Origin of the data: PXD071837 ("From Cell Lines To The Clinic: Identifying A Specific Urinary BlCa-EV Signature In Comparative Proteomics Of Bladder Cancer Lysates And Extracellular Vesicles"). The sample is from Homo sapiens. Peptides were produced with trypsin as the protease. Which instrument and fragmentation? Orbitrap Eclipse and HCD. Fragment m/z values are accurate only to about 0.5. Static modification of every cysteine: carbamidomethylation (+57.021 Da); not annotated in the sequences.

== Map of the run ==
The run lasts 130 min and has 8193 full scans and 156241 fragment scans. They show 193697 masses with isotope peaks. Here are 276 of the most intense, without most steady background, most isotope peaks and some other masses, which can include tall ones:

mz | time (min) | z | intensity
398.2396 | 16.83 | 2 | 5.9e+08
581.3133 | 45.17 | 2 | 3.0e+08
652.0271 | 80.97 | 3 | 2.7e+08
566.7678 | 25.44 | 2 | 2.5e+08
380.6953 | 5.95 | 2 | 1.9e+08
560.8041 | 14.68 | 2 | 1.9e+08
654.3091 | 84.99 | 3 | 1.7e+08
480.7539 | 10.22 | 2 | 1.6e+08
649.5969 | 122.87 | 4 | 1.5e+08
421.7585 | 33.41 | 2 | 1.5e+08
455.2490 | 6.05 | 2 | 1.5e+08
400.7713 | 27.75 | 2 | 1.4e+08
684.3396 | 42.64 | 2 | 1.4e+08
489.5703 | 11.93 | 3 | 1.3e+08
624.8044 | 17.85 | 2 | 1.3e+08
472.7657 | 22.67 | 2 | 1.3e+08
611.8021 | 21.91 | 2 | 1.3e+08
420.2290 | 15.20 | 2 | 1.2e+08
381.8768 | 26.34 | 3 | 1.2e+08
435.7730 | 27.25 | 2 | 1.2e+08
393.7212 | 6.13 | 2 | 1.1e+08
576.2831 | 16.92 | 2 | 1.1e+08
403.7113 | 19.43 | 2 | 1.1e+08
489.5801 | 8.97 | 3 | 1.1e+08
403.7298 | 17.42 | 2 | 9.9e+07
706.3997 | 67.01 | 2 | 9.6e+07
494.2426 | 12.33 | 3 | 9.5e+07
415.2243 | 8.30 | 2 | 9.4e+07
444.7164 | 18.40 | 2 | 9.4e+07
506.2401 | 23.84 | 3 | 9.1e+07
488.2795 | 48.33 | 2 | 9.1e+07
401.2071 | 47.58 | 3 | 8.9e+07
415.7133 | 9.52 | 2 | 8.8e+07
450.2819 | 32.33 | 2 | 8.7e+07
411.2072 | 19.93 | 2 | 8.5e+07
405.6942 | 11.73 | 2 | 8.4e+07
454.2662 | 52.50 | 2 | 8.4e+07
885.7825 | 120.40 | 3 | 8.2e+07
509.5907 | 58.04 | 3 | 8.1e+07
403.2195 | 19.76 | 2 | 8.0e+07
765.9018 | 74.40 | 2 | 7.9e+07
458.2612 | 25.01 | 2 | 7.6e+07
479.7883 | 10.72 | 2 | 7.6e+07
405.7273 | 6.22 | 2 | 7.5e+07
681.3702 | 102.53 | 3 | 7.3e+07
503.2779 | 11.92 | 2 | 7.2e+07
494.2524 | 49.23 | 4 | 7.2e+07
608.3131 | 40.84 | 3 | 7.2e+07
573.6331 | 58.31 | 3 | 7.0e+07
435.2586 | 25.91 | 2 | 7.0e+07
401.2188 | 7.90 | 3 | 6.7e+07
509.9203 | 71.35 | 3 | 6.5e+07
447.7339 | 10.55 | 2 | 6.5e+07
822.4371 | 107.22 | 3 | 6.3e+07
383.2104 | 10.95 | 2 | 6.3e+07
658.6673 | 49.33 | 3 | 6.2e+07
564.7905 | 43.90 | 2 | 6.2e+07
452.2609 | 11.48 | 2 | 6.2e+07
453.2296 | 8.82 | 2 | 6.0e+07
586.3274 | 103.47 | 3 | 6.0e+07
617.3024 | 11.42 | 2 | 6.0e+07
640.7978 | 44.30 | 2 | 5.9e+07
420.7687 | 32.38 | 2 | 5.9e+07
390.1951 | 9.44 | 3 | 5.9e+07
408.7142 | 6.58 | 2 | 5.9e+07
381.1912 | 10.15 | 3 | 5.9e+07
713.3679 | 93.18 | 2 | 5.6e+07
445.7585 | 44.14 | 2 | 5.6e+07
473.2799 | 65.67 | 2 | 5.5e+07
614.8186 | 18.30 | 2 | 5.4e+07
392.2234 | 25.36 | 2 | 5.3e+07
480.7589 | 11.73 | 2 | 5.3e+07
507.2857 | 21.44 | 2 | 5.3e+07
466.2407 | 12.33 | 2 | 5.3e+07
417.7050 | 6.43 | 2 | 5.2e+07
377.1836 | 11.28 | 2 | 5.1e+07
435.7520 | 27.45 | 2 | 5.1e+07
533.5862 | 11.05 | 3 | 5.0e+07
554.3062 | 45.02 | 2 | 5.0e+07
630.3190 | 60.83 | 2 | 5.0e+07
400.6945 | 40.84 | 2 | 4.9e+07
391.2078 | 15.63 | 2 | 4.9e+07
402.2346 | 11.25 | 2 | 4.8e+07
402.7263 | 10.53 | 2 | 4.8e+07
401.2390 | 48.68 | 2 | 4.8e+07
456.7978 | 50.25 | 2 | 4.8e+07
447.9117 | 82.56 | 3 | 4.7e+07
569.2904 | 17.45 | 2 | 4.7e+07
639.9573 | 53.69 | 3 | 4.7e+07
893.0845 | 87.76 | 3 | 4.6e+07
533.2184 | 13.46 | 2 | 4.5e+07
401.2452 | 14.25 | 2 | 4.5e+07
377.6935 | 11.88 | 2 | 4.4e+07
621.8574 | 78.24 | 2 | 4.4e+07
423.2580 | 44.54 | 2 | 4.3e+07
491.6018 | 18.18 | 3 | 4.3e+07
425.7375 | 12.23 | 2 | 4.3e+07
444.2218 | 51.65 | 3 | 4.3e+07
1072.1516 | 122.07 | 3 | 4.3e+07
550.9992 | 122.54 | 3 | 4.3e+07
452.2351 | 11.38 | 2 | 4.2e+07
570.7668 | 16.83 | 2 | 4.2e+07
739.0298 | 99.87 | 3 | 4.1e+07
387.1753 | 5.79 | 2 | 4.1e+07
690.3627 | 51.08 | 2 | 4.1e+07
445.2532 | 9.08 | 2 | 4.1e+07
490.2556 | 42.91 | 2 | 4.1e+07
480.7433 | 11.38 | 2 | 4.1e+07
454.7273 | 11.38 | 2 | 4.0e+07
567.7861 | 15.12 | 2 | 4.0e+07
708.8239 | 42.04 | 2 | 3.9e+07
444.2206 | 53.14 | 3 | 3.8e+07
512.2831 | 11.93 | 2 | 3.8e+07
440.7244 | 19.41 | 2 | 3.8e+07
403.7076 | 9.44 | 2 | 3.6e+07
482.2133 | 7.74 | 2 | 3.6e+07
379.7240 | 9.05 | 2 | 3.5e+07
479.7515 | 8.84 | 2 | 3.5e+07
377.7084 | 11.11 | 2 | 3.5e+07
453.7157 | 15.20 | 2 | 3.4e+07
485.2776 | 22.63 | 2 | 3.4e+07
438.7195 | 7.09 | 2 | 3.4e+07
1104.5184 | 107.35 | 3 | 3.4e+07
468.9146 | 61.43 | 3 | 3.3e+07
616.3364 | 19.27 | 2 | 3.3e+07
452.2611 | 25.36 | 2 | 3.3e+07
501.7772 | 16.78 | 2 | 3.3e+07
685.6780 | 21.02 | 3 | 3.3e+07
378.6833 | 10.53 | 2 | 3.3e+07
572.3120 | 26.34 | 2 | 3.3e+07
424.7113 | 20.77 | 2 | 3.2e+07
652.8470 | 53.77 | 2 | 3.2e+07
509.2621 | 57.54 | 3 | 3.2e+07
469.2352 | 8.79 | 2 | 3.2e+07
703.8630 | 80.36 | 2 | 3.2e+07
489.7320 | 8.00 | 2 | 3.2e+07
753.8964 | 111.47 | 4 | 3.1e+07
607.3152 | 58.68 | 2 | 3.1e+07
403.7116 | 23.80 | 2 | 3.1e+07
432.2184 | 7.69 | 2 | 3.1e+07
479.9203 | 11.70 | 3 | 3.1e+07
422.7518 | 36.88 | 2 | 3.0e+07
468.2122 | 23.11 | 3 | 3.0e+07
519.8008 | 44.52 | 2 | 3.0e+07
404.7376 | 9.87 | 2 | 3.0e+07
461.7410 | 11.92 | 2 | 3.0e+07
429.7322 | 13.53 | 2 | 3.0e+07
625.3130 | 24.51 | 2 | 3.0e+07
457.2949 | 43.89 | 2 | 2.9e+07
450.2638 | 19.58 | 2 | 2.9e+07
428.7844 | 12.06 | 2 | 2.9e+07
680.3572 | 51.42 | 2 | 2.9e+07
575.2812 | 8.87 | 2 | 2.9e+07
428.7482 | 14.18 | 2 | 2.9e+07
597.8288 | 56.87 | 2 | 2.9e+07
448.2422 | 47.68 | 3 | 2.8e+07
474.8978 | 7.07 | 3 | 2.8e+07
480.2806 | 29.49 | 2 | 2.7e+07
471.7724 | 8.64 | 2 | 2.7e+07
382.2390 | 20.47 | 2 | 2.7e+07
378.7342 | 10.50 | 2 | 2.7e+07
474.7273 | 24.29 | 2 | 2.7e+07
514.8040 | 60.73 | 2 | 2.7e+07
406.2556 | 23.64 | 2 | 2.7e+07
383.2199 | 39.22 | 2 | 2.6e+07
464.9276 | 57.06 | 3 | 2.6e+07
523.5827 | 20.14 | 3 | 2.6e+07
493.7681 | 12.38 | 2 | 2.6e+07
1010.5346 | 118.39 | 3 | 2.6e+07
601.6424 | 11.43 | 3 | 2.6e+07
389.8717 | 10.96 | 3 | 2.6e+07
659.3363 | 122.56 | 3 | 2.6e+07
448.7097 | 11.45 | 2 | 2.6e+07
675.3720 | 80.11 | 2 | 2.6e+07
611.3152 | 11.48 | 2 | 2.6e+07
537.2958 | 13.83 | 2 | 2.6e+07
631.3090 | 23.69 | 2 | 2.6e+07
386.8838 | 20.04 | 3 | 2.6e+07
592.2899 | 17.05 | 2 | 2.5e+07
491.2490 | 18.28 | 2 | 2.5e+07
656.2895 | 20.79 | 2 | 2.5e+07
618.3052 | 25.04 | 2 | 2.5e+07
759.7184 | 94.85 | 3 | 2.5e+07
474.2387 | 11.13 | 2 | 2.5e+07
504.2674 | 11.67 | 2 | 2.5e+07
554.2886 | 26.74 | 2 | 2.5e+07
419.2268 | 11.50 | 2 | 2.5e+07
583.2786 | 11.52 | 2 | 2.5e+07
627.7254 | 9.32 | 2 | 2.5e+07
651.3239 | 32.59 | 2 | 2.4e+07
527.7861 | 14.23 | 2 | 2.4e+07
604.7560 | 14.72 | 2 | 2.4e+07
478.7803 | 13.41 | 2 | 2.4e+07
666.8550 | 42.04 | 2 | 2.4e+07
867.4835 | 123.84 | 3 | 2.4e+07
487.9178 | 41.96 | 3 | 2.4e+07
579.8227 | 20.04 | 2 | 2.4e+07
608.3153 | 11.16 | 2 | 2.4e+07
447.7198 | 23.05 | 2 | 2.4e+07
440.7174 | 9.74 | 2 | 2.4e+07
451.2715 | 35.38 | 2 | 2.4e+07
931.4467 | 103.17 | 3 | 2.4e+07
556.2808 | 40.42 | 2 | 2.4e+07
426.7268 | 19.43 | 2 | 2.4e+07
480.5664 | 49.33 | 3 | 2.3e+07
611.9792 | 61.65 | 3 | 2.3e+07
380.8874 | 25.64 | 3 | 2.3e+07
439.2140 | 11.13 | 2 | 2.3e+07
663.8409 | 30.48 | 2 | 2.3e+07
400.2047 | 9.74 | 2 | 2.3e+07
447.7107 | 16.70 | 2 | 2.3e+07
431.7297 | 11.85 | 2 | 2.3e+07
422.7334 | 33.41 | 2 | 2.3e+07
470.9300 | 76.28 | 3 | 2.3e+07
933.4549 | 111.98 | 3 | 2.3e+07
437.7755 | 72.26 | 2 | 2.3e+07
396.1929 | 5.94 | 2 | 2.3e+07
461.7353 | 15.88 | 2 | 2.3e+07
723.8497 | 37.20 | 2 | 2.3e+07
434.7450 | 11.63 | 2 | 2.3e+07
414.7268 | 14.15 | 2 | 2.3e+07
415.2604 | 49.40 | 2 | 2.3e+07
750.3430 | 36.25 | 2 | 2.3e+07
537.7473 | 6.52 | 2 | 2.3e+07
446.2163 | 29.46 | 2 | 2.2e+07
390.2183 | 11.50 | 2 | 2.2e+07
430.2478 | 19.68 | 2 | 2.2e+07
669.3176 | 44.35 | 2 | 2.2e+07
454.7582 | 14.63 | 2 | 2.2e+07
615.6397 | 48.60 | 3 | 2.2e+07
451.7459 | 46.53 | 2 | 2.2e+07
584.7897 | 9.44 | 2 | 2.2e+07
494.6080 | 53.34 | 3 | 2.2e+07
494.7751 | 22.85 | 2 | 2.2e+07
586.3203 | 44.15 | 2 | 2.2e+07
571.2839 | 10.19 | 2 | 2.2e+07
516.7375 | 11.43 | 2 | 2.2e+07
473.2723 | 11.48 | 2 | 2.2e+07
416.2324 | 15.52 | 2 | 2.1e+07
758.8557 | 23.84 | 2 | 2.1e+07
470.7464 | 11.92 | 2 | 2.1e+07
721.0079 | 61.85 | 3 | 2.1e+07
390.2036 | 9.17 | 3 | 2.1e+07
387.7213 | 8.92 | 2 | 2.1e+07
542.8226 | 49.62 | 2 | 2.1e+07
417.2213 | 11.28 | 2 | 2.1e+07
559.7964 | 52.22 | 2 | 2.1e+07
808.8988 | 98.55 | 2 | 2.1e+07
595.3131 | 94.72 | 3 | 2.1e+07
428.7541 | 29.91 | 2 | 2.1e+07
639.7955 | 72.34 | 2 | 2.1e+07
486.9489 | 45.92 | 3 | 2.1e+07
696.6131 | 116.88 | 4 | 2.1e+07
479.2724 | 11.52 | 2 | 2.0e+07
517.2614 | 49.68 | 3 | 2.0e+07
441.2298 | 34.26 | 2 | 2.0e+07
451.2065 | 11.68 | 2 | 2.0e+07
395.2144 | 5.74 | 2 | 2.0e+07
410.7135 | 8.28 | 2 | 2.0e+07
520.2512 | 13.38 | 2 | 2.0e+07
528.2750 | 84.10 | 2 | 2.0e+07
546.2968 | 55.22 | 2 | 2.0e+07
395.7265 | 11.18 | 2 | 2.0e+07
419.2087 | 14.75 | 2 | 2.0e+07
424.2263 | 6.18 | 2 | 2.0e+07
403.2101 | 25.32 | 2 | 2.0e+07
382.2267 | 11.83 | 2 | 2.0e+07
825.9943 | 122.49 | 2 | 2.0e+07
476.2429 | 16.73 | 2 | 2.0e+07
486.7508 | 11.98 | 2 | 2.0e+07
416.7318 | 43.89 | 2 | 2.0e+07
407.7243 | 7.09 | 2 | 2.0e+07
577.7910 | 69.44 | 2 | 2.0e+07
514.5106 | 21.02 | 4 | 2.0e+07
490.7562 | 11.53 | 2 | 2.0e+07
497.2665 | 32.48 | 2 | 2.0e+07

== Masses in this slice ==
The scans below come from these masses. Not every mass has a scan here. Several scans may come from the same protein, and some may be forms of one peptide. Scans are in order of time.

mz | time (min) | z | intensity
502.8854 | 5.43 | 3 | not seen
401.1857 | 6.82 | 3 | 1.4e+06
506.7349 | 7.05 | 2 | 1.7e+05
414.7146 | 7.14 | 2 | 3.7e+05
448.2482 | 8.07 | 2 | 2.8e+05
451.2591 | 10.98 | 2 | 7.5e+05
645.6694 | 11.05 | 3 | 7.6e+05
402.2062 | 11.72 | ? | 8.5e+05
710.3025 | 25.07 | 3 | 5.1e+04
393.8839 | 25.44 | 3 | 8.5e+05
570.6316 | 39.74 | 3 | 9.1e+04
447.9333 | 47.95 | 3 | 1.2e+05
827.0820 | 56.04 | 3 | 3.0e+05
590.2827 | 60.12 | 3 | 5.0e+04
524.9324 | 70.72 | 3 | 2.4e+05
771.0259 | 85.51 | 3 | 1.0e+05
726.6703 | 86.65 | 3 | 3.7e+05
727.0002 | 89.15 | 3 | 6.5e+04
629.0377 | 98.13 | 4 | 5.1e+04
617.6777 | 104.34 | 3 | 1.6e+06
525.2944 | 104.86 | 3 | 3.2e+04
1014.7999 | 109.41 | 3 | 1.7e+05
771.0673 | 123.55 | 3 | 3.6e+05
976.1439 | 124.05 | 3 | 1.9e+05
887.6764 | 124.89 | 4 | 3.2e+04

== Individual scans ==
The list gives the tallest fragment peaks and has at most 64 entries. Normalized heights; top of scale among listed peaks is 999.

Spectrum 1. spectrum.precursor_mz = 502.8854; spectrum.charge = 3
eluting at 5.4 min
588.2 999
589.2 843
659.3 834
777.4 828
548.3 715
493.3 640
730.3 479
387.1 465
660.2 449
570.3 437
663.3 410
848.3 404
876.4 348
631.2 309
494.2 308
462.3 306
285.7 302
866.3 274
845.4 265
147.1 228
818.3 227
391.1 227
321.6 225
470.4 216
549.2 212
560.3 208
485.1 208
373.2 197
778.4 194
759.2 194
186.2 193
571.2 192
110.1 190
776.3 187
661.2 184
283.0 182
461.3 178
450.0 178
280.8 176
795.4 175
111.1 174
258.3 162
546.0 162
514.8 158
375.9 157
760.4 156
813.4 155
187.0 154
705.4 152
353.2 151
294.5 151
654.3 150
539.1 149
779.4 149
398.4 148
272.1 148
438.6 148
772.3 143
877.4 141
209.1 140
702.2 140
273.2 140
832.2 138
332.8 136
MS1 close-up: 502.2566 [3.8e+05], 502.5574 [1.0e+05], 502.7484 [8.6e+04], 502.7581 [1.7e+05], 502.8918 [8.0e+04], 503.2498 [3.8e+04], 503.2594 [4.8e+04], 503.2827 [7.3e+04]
Possible identities:
1. RDDNSAANN(deam)SANEK | tentative, 50%
2. RDDNSAANNSAN(deam)EK | speculative, 35%
3. RDDNSAAN(deam)NSANEK | speculative, 10%
From: Eukaryotic translation initiation factor 4 gamma 2 (EIF4G2, P78344)
Peak annotations (first sequence): 147.1 (y(1)) | 461.3 (y(4)) | 548.3 (y(5)) | 663.3 (y(6)) | 777.4 (y(7)) | 848.3 (y(8)) | 272.1 (b(2)) | 387.1 (b(3)) | 588.2 (b(5)) | 659.3 (b(6)) | 730.3 (b(7)) | 373.2 (y(3)-NH3) | 570.3 (b(5)-H2O) | 514.8 (b(10)-H2O^2+) | 549.2 (y(5) M+1) | 660.2 (b(6) M+1) | 778.4 (y(7) M+1)

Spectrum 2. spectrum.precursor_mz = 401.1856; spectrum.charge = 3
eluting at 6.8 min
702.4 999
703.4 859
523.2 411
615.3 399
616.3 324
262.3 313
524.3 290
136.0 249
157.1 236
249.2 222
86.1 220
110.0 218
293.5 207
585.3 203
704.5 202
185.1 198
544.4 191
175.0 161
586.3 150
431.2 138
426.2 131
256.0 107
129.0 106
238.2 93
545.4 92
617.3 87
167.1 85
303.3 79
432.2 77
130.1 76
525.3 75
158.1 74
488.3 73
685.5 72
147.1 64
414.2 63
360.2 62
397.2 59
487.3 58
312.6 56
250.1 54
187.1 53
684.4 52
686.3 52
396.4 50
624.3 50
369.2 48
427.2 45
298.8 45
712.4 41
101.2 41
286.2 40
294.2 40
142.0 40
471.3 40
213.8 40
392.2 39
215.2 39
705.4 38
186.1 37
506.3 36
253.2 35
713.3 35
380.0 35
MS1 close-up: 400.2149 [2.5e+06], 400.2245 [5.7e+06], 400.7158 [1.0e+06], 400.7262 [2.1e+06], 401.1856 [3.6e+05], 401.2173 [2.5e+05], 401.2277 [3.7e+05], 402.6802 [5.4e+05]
Possible identities:
1. SSSSSSSSSRSR | good, 90%
From: Apoptotic chromatin condensation inducer in the nucleus (ACIN1, Q9UKV3) (or a close relative)
Peak annotations: 523.2 (b(6)) | 487.3 (y(4)-H2O) | 147.1 (a(2)) | 157.1 (b(2)-H2O or y(1)-H2O) | 175.0 (b(2) or y(1)) | 262.3 (y(2) or b(6)^2+)

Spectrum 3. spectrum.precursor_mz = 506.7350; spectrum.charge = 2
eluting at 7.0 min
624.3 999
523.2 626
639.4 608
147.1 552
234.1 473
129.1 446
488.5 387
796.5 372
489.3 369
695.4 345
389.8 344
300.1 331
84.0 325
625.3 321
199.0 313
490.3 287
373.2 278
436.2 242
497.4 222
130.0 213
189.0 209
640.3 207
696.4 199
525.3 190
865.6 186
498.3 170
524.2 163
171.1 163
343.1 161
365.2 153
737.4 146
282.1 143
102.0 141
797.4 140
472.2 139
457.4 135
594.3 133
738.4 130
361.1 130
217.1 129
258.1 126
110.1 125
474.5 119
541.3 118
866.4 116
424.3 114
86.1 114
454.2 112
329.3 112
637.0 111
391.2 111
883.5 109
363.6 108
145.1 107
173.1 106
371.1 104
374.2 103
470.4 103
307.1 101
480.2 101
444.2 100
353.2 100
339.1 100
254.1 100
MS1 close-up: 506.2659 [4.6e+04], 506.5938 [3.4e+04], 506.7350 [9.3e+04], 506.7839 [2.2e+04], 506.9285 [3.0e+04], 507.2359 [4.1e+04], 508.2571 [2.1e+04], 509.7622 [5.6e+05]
Possible identities:
1. ESTATSAMSK | firm, 99%
From: Probable ATP-dependent RNA helicase DDX43 (DDX43, Q9NXZ2)
Peak annotations: 147.1 (y(1)) | 234.1 (y(2)) | 365.2 (y(3)) | 436.2 (y(4)) | 523.2 (y(5)) | 624.3 (y(6)) | 695.4 (y(7)) | 796.5 (y(8)) | 883.5 (y(9)) | 217.1 (b(2)) | 129.1 (y(1)-H2O) | 199.0 (b(2)-H2O) | 300.1 (b(3)-H2O) | 371.1 (b(4)-H2O) | 472.2 (b(5)-H2O) | 102.0 (a(1)) | 189.0 (a(2)) | 524.2 (y(5) M+1) | 625.3 (y(6) M+1) | 696.4 (y(7) M+1) | 797.4 (y(8) M+1)

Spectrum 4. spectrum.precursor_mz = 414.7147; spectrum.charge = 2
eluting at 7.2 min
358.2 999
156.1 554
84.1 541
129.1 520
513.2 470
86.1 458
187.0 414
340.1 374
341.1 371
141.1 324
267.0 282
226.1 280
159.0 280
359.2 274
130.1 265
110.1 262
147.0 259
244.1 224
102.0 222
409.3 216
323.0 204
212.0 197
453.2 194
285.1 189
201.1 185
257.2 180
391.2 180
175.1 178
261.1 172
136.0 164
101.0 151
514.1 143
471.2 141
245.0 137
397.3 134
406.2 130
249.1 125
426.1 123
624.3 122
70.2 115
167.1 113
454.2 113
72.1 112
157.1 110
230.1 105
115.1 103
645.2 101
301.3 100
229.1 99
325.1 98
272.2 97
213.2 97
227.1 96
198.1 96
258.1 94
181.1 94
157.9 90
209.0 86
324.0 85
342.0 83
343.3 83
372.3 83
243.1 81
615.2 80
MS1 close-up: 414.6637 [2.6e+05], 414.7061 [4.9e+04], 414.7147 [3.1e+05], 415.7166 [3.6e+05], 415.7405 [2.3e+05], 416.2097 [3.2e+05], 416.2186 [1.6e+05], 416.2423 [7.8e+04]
Possible identities:
1. NQDLPNK | tentative, 50%
2. QNDIPNK | speculative, 25%
3. other | speculative, 25%
Peak annotations (first sequence): 147.0 (y(1)) | 261.1 (y(2)) | 243.1 (b(2)) | 129.1 (y(1)-H2O) | 226.1 (b(2)-NH3) | 340.1 (b(3)-H2O or y(3)-H2O) | 358.2 (y(3) or b(3)) | 471.2 (y(4) or b(4)) | 70.2 (imm. P) | 86.1 (imm. L/I)

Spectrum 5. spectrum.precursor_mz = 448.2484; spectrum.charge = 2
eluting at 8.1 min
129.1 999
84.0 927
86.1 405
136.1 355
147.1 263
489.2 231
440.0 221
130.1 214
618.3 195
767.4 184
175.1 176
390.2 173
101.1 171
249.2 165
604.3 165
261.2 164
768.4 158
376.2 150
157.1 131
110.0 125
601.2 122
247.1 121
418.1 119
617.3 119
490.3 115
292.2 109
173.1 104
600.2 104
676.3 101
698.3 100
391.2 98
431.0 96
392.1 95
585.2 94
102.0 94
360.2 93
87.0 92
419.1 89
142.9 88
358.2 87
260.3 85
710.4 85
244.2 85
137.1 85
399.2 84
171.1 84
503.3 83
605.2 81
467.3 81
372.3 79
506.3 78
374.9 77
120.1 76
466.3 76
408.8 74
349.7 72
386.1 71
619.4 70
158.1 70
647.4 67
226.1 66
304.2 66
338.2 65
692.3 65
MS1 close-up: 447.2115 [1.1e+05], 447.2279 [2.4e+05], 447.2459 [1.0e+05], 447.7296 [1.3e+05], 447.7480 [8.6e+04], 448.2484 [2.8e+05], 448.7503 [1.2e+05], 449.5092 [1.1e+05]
Possible identities:
1. KYTLENK | firm, 99%
From: Leucine-rich repeat-containing protein 47 (LRRC47, Q8N1G4)
Peak annotations: 147.1 (y(1)) | 261.2 (y(2)) | 390.2 (y(3)) | 503.3 (y(4)) | 604.3 (y(5)) | 767.4 (y(6)) | 292.2 (b(2)) | 506.3 (b(4)) | 129.1 (y(1)-H2O) | 372.3 (y(3)-H2O) | 376.2 (b(3)-NH3) | 617.3 (b(5)-H2O) | 618.3 (b(5)-NH3) | 101.1 (a(1)) | 86.1 (imm. L/I) | 136.1 (imm. Y) | 605.2 (y(5) M+1) | 619.4 (b(5)-NH3 M+1)

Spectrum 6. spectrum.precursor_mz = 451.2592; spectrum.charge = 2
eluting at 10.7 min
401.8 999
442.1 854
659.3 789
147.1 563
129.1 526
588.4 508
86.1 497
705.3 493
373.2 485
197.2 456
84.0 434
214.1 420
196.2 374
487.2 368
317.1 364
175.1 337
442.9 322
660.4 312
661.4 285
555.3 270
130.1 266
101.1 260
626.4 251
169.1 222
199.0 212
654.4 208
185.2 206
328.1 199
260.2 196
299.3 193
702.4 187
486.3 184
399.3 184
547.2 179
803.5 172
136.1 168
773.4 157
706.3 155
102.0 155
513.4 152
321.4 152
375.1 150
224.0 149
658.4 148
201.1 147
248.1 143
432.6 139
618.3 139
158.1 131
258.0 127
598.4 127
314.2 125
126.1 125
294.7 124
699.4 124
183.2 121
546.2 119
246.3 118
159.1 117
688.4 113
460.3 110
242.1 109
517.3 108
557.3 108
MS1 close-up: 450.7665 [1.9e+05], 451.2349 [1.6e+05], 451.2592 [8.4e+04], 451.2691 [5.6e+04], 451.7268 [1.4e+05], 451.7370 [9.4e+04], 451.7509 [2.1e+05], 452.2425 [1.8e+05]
Possible identities:
1. QANKALEK | good, 95%
From: Histidine-rich glycoprotein (HRG, P04196)
Peak annotations: 147.1 (y(1)) | 460.3 (y(4)) | 588.4 (y(5)) | 294.7 (y(5)^2+) | 702.4 (y(6)) | 773.4 (y(7)) | 314.2 (b(3)) | 513.4 (b(5)) | 626.4 (b(6)) | 129.1 (y(1)-H2O) | 183.2 (b(2)-NH3) | 101.1 (a(1)) | 86.1 (imm. L/I)

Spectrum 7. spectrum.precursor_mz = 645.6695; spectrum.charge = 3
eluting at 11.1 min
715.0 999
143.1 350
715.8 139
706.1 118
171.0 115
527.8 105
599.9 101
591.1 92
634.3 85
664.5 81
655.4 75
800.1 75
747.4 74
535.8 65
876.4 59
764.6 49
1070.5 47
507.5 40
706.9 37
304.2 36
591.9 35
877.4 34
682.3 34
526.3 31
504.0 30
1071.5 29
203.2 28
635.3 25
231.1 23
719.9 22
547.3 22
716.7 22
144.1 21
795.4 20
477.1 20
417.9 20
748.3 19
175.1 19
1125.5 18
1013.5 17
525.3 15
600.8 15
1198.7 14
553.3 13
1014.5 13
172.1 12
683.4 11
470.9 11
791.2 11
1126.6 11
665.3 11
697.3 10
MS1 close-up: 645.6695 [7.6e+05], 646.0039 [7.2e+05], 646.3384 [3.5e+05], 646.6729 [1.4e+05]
Possible identities:
1. ELPLGPADAM(ox)ELADHLVK | tentative, 60%
2. other | tentative, 40%
From: Integrator complex subunit 1 (INTS1, Q8N201), if the peptide is right
Peak annotations: 682.3 (y(6)) | 795.4 (y(7)) | 527.8 (y(9)-NH3^2+ or y(9)-H2O^2+) | 664.5 (y(6)-H2O or y(12)^2+) | 683.4 (y(6) M+1)

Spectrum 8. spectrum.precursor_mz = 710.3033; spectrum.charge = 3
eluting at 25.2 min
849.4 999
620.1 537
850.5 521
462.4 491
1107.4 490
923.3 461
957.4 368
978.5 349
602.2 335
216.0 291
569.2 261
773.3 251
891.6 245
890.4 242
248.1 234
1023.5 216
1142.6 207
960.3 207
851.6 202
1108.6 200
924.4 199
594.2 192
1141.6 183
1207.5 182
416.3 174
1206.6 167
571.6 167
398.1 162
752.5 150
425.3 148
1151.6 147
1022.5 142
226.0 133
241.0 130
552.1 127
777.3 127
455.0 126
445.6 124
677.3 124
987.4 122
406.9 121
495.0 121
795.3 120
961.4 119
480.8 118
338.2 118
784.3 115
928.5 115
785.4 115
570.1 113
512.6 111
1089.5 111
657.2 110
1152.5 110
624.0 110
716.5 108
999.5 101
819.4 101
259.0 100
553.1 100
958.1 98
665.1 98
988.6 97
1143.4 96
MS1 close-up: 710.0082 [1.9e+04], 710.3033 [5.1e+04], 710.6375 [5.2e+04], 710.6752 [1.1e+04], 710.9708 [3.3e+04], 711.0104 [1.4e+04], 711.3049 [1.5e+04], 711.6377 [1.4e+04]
Possible identities:
1. EGHMNPQEVEEPSACADTK | firm, 99%
From: Dystonin (DST, Q03001)
Peak annotations: 248.1 (y(2)) | 594.2 (y(5)) | 665.1 (y(6)) | 752.5 (y(7)) | 849.4 (y(8)) | 425.3 (y(8)^2+) | 978.5 (y(9)) | 1107.4 (y(10)) | 1206.6 (y(11)) | 569.2 (b(5)) | 923.3 (b(8)) | 462.4 (b(8)^2+) | 1022.5 (b(9)) | 1151.6 (b(10)) | 777.3 (b(7)-NH3) | 570.1 (b(5) M+1) | 850.5 (y(8) M+1) | 924.4 (b(8) M+1) | 1108.6 (y(10) M+1) | 1152.5 (b(10) M+1)

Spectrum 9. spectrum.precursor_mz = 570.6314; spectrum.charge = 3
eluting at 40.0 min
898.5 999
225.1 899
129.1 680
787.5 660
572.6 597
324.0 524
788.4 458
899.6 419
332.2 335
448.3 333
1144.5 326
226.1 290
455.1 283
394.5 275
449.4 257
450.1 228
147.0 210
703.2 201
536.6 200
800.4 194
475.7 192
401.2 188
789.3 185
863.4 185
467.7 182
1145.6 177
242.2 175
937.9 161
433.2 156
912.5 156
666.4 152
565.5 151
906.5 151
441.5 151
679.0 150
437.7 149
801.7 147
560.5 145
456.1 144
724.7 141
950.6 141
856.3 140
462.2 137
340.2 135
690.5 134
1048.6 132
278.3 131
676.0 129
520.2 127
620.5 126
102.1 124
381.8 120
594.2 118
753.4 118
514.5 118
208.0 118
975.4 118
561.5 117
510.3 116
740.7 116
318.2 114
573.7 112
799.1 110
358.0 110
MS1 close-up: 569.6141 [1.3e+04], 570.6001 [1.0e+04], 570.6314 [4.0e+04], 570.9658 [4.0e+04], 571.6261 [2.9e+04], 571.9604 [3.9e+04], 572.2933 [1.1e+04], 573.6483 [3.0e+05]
Possible identities:
1. SHVNKPPYPALGGNMK | firm, 99%
From: Plastin-1 (PLS1, Q14651)
Peak annotations: 147.0 (y(1)) | 278.3 (y(2)) | 690.5 (y(7)) | 787.5 (y(8)) | 394.5 (y(8)^2+) | 950.6 (y(9)) | 475.7 (y(9)^2+) | 1144.5 (y(11)) | 572.6 (y(11)^2+) | 225.1 (b(2)) | 324.0 (b(3)) | 332.2 (b(6)^2+) | 462.2 (b(8)^2+) | 129.1 (y(1)-H2O) | 1145.6 (y(11) M+1)

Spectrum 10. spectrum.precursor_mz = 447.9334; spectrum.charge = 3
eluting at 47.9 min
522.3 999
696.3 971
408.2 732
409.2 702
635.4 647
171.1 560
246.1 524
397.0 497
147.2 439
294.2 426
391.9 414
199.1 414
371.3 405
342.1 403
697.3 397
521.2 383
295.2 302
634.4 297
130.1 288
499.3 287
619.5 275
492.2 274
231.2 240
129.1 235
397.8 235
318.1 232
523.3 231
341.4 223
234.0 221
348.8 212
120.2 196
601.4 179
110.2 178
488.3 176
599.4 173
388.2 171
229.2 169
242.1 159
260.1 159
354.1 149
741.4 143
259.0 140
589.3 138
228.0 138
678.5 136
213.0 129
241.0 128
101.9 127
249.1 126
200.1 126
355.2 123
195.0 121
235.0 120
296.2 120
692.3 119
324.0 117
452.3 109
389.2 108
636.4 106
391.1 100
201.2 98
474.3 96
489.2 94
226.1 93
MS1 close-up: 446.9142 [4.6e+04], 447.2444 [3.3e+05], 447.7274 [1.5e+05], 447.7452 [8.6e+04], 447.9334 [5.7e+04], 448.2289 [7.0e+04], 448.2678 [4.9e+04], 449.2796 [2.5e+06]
Possible identities: none found

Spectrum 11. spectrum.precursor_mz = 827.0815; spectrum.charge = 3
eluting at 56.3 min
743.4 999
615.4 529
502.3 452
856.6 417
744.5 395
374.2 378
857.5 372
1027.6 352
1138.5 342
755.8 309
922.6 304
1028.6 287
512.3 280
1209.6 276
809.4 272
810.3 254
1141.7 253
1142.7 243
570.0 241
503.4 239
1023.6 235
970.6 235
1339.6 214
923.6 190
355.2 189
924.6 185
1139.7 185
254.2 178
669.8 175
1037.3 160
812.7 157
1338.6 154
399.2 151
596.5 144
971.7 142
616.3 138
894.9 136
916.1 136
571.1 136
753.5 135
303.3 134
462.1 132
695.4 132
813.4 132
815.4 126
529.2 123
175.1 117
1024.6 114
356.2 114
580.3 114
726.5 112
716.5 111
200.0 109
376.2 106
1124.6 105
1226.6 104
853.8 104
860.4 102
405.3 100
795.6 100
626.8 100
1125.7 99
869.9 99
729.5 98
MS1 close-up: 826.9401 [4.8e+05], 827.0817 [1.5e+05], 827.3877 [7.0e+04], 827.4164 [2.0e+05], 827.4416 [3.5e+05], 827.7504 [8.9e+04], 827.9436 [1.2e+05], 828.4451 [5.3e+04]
Possible identities:
1. RPTPQDNLTDAENGNIQLQAQR | firm, 99%
From: E3 ubiquitin-protein ligase NEDD4 (NEDD4, P46934)
Peak annotations: 175.1 (y(1)) | 303.3 (y(2)) | 374.2 (y(3)) | 502.3 (y(4)) | 615.4 (y(5)) | 743.4 (y(6)) | 856.6 (y(7)) | 970.6 (y(8)) | 1027.6 (y(9)) | 1141.7 (y(10)) | 254.2 (b(2)) | 355.2 (b(3)) | 580.3 (b(5)) | 695.4 (b(6)) | 809.4 (b(7)) | 405.3 (b(7)^2+) | 922.6 (b(8)) | 1023.6 (b(9)) | 512.3 (b(9)^2+) | 1138.5 (b(10)) | 570.0 (b(10)^2+) | 1209.6 (b(11)) | 1338.6 (b(12)) | 669.8 (b(12)^2+) | 755.8 (b(14)^2+) | 812.7 (b(15)^2+) | 1124.6 (y(10)-NH3) | 596.5 (b(11)-H2O^2+) | 616.3 (y(5) M+1) | 744.5 (y(6) M+1) | 923.6 (b(8) M+1) | 971.7 (y(8) M+1) | 1024.6 (b(9) M+1) | 1028.6 (y(9) M+1) | 1139.7 (b(10) M+1)

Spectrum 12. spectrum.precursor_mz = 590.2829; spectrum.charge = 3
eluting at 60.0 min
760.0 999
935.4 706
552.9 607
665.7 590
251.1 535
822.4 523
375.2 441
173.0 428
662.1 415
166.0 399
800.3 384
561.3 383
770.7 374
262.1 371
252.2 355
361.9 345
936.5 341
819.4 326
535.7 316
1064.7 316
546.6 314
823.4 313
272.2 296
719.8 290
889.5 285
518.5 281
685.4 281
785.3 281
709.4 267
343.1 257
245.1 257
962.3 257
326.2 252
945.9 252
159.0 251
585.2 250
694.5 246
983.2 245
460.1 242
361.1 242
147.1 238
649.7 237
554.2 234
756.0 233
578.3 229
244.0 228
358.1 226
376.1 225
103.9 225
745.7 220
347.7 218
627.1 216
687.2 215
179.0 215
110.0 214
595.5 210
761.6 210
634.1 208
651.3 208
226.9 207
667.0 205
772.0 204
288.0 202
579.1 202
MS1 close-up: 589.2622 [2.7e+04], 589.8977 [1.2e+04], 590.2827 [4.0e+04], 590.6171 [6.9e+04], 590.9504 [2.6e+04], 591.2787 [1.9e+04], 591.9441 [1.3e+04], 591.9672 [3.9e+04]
Possible identities:
1. LHSTHEELCTWLDK | firm, 99%
From: Dystonin (DST, Q03001)
Peak annotations: 147.1 (y(1)) | 262.1 (y(2)) | 375.2 (y(3)) | 561.3 (y(4)) | 822.4 (y(6)) | 935.4 (y(7)) | 665.7 (y(10)^2+) | 760.0 (y(12)^2+) | 552.9 (y(13)^3+) | 251.1 (b(2)) | 554.2 (b(9)^2+) | 245.1 (y(2)-NH3) | 110.0 (imm. H) | 159.0 (imm. W) | 823.4 (y(6) M+1) | 936.5 (y(7) M+1)

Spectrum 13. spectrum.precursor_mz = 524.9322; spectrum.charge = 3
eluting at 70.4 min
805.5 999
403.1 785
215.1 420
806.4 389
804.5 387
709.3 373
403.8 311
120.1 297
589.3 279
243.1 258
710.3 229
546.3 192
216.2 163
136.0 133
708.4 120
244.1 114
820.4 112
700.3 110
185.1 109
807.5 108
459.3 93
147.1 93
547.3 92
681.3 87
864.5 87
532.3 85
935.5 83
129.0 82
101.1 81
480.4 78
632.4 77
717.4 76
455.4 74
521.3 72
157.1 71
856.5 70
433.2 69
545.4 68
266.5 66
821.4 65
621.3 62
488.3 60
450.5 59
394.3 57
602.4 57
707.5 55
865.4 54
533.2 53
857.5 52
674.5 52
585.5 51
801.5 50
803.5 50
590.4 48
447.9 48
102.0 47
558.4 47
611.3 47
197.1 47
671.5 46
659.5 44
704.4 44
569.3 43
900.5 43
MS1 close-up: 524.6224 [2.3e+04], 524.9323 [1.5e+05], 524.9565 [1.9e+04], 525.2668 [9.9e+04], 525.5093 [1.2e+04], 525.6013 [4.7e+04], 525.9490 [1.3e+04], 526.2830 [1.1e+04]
Possible identities:
1. RFELYFQGPSSNK | firm, 99%
From: DNA replication licensing factor MCM7 (MCM7, P33993)
Peak annotations: 147.1 (y(1)) | 532.3 (y(5)) | 589.3 (y(6)) | 717.4 (y(7)) | 864.5 (y(8)) | 433.2 (b(3)) | 546.3 (b(4)) | 709.3 (b(5)) | 856.5 (b(6)) | 521.3 (b(8)^2+) | 243.1 (y(2)-H2O) | 129.0 (y(1)-H2O or a(1)) | 120.1 (imm. F) | 136.0 (imm. Y) | 547.3 (b(4) M+1) | 590.4 (y(6) M+1) | 865.4 (y(8) M+1)

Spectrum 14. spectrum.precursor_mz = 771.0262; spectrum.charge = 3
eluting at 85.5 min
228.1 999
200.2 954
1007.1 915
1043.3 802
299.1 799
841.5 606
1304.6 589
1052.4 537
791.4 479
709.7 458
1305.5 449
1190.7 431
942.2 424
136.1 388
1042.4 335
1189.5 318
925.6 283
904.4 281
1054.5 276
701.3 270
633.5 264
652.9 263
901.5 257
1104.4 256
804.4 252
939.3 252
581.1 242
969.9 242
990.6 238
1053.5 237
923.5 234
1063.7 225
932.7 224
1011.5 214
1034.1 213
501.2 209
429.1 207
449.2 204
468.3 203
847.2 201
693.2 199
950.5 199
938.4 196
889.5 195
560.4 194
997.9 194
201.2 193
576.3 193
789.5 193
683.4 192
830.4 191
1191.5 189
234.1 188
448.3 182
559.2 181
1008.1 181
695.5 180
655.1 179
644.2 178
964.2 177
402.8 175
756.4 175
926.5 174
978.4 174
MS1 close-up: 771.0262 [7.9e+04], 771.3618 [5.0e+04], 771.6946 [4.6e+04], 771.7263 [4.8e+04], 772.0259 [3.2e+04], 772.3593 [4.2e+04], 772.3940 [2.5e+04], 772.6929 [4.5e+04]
Possible identities:
1. NLAMEATYIN(deam)HNFSQQCLR | tentative, 60%
2. NLAMEATYINHN(deam)FSQQCLR | speculative, 35%
From: Eukaryotic translation initiation factor 3 subunit D (EIF3D, O15371)
Peak annotations (first sequence): 448.3 (y(3)) | 576.3 (y(4)) | 791.4 (y(6)) | 938.4 (y(7)) | 1052.4 (y(8)) | 1189.5 (y(9)) | 1304.6 (y(10)) | 652.9 (y(10)^2+) | 709.7 (y(11)^2+) | 841.5 (y(13)^2+) | 1007.1 (y(16)^2+) | 1042.4 (y(17)^2+) | 695.5 (y(17)^3+) | 228.1 (b(2)) | 299.1 (b(3)) | 559.2 (b(5)) | 804.4 (b(14)^2+) | 997.9 (y(16)-H2O^2+) | 1104.4 (b(10)-H2O) | 923.5 (b(16)-H2O^2+) | 200.2 (a(2)) | 932.7 (b(16)^2+ or y(15)-H2O^2+) | 136.1 (imm. Y) | 1053.5 (y(8) M+1) | 1305.5 (y(10) M+1)

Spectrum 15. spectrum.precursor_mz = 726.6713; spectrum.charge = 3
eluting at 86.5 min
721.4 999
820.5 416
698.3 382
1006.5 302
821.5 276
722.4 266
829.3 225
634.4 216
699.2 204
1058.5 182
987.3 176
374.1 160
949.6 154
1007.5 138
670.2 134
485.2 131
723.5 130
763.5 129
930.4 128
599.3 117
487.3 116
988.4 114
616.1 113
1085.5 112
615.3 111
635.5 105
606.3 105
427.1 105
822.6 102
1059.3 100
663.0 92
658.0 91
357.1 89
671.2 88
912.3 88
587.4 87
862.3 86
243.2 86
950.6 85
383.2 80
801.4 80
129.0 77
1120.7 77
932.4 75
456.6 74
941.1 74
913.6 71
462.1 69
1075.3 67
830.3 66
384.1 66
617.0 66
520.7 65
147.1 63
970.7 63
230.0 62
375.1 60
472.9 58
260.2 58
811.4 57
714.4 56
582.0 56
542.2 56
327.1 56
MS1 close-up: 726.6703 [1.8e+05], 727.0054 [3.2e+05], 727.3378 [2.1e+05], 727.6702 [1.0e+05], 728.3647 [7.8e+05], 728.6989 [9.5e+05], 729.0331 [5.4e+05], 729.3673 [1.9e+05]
Possible identities:
1. CEHDGVMTGANGEVSFINIK | firm, 99%
From: Eukaryotic translation initiation factor 3 subunit D (EIF3D, O15371)
Peak annotations: 147.1 (y(1)) | 260.2 (y(2)) | 374.1 (y(3)) | 487.3 (y(4)) | 634.4 (y(5)) | 721.4 (y(6)) | 820.5 (y(7)) | 949.6 (y(8)) | 1006.5 (y(9)) | 1120.7 (y(10)) | 427.1 (b(3)) | 542.2 (b(4)) | 599.3 (b(5)) | 698.3 (b(6)) | 829.3 (b(7)) | 930.4 (b(8)) | 987.3 (b(9)) | 1058.5 (b(10)) | 615.3 (b(12)^2+) | 129.0 (y(1)-H2O) | 243.2 (y(2)-NH3) | 357.1 (y(3)-NH3) | 912.3 (b(8)-H2O) | 520.7 (b(10)-H2O^2+) | 606.3 (b(12)-H2O^2+) | 670.2 (a(6)) | 801.4 (a(7)) | 635.5 (y(5) M+1) | 699.2 (b(6) M+1) | 722.4 (y(6) M+1) | 821.5 (y(7) M+1) | 830.3 (b(7) M+1) | 950.6 (y(8) M+1) | 988.4 (b(9) M+1) | 1007.5 (y(9) M+1) | 1059.3 (b(10) M+1)

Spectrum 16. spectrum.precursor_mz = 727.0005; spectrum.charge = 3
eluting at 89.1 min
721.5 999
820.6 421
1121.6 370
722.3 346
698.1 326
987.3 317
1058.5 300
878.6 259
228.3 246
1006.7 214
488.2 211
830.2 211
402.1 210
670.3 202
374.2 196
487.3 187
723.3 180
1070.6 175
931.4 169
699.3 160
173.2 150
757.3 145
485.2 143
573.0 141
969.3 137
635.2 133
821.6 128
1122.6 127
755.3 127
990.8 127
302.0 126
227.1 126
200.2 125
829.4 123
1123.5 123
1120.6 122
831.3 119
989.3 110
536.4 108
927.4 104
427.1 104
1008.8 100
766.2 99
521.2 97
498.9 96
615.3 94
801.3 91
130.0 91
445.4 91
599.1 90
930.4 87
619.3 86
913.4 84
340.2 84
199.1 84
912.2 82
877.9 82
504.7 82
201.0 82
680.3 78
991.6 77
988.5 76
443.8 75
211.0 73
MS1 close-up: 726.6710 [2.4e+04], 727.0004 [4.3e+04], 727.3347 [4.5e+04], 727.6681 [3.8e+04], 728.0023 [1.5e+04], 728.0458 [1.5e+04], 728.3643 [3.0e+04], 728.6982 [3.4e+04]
Against scan 15, the neutral mass is about 0.99 Da heavier. The peaks in common include scan 15's b(8), b(9), b(10), y(3), y(4), y(6), y(7) and y(9).
Possible identities:
1. CEHDGVMTGAN(deam)GEVSFINIK | good, 95%
From: Eukaryotic translation initiation factor 3 subunit D (EIF3D, O15371)
Peak annotations: 374.2 (y(3)) | 487.3 (y(4)) | 721.5 (y(6)) | 820.6 (y(7)) | 1006.7 (y(9)) | 1121.6 (y(10)) | 427.1 (b(3)) | 599.1 (b(5)) | 698.1 (b(6)) | 829.4 (b(7)) | 930.4 (b(8)) | 987.3 (b(9)) | 1058.5 (b(10)) | 969.3 (b(9)-H2O) | 699.3 (b(6) M+1) | 821.6 (y(7) M+1) | 988.5 (b(9) M+1) | 1122.6 (y(10) M+1)

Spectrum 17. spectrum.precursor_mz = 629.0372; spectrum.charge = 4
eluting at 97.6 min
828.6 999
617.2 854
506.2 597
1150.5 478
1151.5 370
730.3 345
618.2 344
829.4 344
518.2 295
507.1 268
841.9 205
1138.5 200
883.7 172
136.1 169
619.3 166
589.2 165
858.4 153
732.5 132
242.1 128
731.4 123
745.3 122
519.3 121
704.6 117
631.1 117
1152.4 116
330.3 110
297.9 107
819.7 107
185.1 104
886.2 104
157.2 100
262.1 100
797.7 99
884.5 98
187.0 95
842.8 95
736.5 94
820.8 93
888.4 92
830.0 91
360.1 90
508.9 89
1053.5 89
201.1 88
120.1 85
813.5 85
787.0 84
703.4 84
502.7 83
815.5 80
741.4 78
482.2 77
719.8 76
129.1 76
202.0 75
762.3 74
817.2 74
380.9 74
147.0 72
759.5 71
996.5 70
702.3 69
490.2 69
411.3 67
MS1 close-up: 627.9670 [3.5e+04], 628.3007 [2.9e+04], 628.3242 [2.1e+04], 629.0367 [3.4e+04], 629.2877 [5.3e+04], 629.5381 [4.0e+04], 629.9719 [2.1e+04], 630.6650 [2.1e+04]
Possible identities:
1. HCGYVLQPSTMRDEAFDPFDK | firm, 99%
From: 1-phosphatidylinositol 4,5-bisphosphate phosphodiesterase gamma-1 (PLCG1, P19174)
Peak annotations: 147.0 (y(1)) | 262.1 (y(2)) | 506.2 (y(4)) | 736.5 (y(12)^2+) | 828.6 (y(14)^2+) | 518.2 (b(4)) | 617.2 (b(5)) | 730.3 (b(6)) | 858.4 (b(7)) | 129.1 (y(1)-H2O) | 490.2 (a(4)) | 120.1 (imm. F) | 136.1 (imm. Y) | 507.1 (y(4) M+1) | 519.3 (b(4) M+1) | 618.2 (b(5) M+1) | 731.4 (b(6) M+1)

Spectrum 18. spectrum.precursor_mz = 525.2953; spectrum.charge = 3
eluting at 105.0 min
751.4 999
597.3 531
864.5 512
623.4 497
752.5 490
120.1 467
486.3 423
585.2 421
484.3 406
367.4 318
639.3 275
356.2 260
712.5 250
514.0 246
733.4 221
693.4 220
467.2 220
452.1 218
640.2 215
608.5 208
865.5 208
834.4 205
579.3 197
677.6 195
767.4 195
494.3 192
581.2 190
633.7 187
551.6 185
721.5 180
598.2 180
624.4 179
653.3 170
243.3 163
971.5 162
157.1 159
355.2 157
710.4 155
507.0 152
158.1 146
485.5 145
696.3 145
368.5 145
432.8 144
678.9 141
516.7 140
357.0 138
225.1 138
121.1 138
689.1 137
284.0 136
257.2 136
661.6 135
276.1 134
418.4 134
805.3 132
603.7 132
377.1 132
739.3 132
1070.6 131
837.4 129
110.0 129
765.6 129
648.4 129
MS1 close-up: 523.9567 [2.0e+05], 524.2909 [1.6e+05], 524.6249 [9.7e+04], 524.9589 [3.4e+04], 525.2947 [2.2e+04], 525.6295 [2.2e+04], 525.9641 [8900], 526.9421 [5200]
Possible identities:
1. QQVQILLQEFATR | firm, 99%
From: Dystonin (DST, Q03001)
Peak annotations: 276.1 (y(2)) | 494.3 (y(4)) | 623.4 (y(5)) | 751.4 (y(6)) | 864.5 (y(7)) | 432.8 (y(7)^2+) | 257.2 (b(2)) | 356.2 (b(3)) | 484.3 (b(4)) | 597.3 (b(5)) | 710.4 (b(6)) | 157.1 (y(1)-H2O) | 733.4 (y(6)-H2O) | 367.4 (y(6)-H2O^2+) | 579.3 (b(5)-H2O) | 467.2 (b(4)-NH3 or b(8)-H2O^2+) | 120.1 (imm. F) | 598.2 (b(5) M+1) | 624.4 (y(5) M+1) | 752.5 (y(6) M+1) | 865.5 (y(7) M+1)

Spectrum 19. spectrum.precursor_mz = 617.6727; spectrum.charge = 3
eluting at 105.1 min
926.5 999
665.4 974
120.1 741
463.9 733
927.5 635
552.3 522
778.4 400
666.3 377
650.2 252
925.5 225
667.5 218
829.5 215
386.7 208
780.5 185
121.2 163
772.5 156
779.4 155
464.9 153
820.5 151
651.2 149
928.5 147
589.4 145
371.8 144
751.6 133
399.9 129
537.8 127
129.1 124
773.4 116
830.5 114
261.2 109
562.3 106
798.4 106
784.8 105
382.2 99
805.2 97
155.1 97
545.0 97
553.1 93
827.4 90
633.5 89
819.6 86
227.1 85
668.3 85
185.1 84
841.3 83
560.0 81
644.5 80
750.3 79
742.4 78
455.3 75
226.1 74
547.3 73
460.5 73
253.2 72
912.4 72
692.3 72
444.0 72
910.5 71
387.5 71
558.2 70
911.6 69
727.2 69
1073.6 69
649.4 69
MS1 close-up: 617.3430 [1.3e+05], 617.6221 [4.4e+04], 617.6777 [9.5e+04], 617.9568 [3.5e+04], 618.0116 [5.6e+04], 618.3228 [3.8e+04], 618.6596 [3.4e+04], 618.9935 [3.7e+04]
Possible identities:
1. DHEVALIFPGPQSISIK | firm, 99%
From: tRNA-uridine aminocarboxypropyltransferase 1 (DTWD1, Q8N5C7)
Peak annotations: 460.5 (y(4)) | 547.3 (y(5)) | 772.5 (y(7)) | 386.7 (y(7)^2+) | 829.5 (y(8)) | 926.5 (y(9)) | 463.9 (y(9)^2+) | 1073.6 (y(10)) | 650.2 (y(12)^2+) | 253.2 (b(2)) | 382.2 (b(3)) | 552.3 (b(5)) | 665.4 (b(6)) | 778.4 (b(7)) | 925.5 (b(8)) | 129.1 (y(1)-H2O) | 120.1 (imm. F) | 553.1 (b(5) M+1) | 666.3 (b(6) M+1) | 779.4 (b(7) M+1) | 830.5 (y(8) M+1) | 927.5 (y(9) M+1)

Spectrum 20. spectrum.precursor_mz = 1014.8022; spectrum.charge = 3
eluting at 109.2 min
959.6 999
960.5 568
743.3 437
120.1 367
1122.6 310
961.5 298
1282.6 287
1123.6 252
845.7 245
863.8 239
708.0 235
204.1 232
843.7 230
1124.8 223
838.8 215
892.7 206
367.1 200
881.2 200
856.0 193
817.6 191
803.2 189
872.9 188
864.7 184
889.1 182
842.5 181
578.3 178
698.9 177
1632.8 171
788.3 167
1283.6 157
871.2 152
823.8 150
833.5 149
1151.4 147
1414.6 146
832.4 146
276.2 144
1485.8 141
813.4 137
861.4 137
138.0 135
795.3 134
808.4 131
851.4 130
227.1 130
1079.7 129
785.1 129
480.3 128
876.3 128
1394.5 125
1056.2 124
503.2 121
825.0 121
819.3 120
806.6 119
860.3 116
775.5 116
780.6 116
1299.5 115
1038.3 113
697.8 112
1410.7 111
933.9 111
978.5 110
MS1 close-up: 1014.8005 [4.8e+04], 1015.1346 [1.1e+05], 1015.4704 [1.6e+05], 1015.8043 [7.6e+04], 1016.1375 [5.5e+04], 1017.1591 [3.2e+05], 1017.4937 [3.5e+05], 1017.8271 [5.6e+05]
Possible identities:
1. RPIPNPTCTFDDAFQCYPEVMENIK | good, 90%
From: Probable ATP-dependent RNA helicase DDX43 (DDX43, Q9NXZ2)
Peak annotations: 503.2 (y(4)) | 959.6 (y(8)) | 480.3 (y(8)^2+) | 1122.6 (y(9)) | 1282.6 (y(10)) | 1410.7 (y(11)) | 578.3 (b(5)) | 1299.5 (b(11)) | 1414.6 (b(12)) | 708.0 (b(12)^2+) | 1485.8 (b(13)) | 743.3 (b(13)^2+) | 1632.8 (b(14)) | 881.2 (b(15)^2+) | 698.9 (b(12)-H2O^2+) | 367.1 (b(3) or y(6)^2+) | 120.1 (imm. F) | 960.5 (y(8) M+1) | 1123.6 (y(9) M+1) | 1283.6 (y(10) M+1)

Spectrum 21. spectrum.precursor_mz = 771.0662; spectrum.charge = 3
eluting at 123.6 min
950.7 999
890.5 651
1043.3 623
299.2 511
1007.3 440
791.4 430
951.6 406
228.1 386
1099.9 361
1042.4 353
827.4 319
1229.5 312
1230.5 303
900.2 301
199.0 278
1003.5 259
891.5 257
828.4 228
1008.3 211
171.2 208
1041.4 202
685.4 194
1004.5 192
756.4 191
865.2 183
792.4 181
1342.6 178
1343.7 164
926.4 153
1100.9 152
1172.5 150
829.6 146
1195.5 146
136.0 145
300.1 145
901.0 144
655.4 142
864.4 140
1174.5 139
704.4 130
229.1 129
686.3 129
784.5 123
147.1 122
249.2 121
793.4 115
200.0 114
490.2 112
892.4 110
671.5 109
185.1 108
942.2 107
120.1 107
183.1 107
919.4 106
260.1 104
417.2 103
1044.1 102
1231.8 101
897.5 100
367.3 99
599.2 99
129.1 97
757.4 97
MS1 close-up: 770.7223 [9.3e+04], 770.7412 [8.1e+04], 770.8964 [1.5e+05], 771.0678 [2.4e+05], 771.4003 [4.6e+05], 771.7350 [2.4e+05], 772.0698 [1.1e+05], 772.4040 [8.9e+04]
Possible identities: not identified

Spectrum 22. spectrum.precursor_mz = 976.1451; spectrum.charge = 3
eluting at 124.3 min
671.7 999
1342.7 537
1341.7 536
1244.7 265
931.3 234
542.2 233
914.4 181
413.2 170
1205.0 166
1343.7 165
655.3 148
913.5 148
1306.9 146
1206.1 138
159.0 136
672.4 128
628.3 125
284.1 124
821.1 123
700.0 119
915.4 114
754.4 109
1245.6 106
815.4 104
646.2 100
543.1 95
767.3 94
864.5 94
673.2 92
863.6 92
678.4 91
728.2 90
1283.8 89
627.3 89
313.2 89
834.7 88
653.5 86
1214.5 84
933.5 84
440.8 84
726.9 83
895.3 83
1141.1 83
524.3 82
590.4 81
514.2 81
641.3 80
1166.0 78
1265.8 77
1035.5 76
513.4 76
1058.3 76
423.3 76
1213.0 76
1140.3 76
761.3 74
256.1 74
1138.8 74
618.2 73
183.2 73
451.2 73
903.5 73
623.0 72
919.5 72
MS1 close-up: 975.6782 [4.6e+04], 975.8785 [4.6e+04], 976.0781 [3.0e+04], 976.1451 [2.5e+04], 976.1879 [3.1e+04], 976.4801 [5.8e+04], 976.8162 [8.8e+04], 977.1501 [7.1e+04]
Possible identities:
1. NESWEWVPWEELPPLDQLFWGLR | good, 90%
From: Nucleotide triphosphate diphosphatase NUDT15 (NUDT15, Q9NV35)
Peak annotations: 678.4 (y(5)) | 919.5 (y(7)) | 1244.7 (y(10)) | 623.0 (y(10)^2+) | 1341.7 (y(11)) | 671.7 (y(11)^2+) | 1141.1 (y(18)^2+) | 646.2 (b(5)) | 931.3 (b(7)) | 1214.5 (b(9)) | 672.4 (b(10)^2+) | 513.4 (y(4)-H2O) | 514.2 (y(4)-NH3) | 628.3 (b(5)-H2O) | 914.4 (b(7)-NH3) | 618.2 (a(5)) | 159.0 (imm. W) | 915.4 (b(7)-NH3 M+1) | 1245.6 (y(10) M+1)

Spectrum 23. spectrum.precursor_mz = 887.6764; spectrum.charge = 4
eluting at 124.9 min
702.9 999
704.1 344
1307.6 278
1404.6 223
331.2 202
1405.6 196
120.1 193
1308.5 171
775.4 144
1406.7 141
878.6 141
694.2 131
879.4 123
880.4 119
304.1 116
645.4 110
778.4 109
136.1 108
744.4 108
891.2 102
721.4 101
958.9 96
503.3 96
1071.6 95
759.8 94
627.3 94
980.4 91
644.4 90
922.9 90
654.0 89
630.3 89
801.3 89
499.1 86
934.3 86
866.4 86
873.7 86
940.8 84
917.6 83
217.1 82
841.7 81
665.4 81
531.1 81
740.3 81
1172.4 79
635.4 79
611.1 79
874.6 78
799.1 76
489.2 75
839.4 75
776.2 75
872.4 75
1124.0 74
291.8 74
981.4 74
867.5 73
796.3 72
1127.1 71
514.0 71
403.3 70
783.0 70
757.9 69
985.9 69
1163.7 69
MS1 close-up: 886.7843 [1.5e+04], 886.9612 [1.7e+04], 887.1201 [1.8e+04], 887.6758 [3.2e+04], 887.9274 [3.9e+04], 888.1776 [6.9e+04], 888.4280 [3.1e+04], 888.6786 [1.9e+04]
Possible identities:
1. GFVNILMTSFLQYISSEVNPPSDETDSSSAPSK | good, 90%
From: Eukaryotic translation initiation factor 4 gamma 2 (EIF4G2, P78344)
Peak annotations: 331.2 (y(3)) | 489.2 (y(5)) | 778.4 (y(8)) | 879.4 (y(9)) | 1307.6 (y(13)) | 1404.6 (y(14)) | 702.9 (y(14)^2+) | 759.8 (y(15)^2+) | 917.6 (y(18)^2+) | 304.1 (b(3)) | 644.4 (b(6)) | 775.4 (b(7)) | 757.9 (b(13)^2+) | 217.1 (y(2)-NH3) | 627.3 (b(6)-NH3) | 503.3 (a(5)) | 120.1 (imm. F) | 136.1 (imm. Y) | 776.2 (b(7) M+1) | 1308.5 (y(13) M+1) | 1405.6 (y(14) M+1)

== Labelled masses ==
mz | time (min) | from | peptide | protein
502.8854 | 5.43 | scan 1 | RDDNSAANN(deam)SANEK (site uncertain) | EIF4G2
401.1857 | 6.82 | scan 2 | SSSSSSSSSRSR | ACIN1 (or a close relative)
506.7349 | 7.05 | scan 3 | ESTATSAMSK | DDX43
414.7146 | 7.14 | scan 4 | NQDLPNK (only a guess) | -
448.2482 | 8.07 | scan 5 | KYTLENK | LRRC47
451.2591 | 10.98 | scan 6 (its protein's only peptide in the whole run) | QANKALEK | HRG (rests on one peptide)
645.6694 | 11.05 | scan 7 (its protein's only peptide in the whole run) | ELPLGPADAM(ox)ELADHLVK (uncertain) | INTS1, if the peptide is right (rests on one peptide)
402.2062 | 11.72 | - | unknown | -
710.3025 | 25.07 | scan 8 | EGHMNPQEVEEPSACADTK | DST
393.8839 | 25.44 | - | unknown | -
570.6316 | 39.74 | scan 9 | SHVNKPPYPALGGNMK | PLS1
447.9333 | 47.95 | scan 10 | unknown | -
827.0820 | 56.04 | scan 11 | RPTPQDNLTDAENGNIQLQAQR | NEDD4
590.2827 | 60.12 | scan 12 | LHSTHEELCTWLDK | DST
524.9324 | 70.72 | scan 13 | RFELYFQGPSSNK | MCM7
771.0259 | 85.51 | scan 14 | NLAMEATYIN(deam)HNFSQQCLR (site uncertain) | EIF3D
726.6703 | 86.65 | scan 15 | CEHDGVMTGANGEVSFINIK | EIF3D
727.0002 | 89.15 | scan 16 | CEHDGVMTGAN(deam)GEVSFINIK | EIF3D
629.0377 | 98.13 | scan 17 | HCGYVLQPSTMRDEAFDPFDK | PLCG1
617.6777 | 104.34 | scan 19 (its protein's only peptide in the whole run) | DHEVALIFPGPQSISIK | DTWD1 (rests on one peptide)
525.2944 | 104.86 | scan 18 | QQVQILLQEFATR | DST
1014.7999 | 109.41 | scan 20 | RPIPNPTCTFDDAFQCYPEVMENIK | DDX43
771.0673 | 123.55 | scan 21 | unknown | -
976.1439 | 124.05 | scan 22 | NESWEWVPWEELPPLDQLFWGLR | NUDT15
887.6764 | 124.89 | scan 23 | GFVNILMTSFLQYISSEVNPPSDETDSSSAPSK | EIF4G2

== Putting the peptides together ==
- Scans 1 and 23: 2 peptides of Eukaryotic translation initiation factor 4 gamma 2 (EIF4G2, P78344). These scans cover residues 58-71 and 767-799 of its 907 residues.
- Scans 3 and 20: 2 peptides of Probable ATP-dependent RNA helicase DDX43 (DDX43, Q9NXZ2). These scans cover residues 201-210 and 234-258 of its 648 residues.
- Scans 8, 12 and 18: 3 peptides of Dystonin (DST, Q03001). These scans cover residues 3154-3172, 4666-4678 and 5724-5737 of its 7570 residues.
- Scans 14, 15 and 16: 2 peptides of Eukaryotic translation initiation factor 3 subunit D (EIF3D, O15371). These scans cover residues 311-329 and 375-394 of its 548 residues.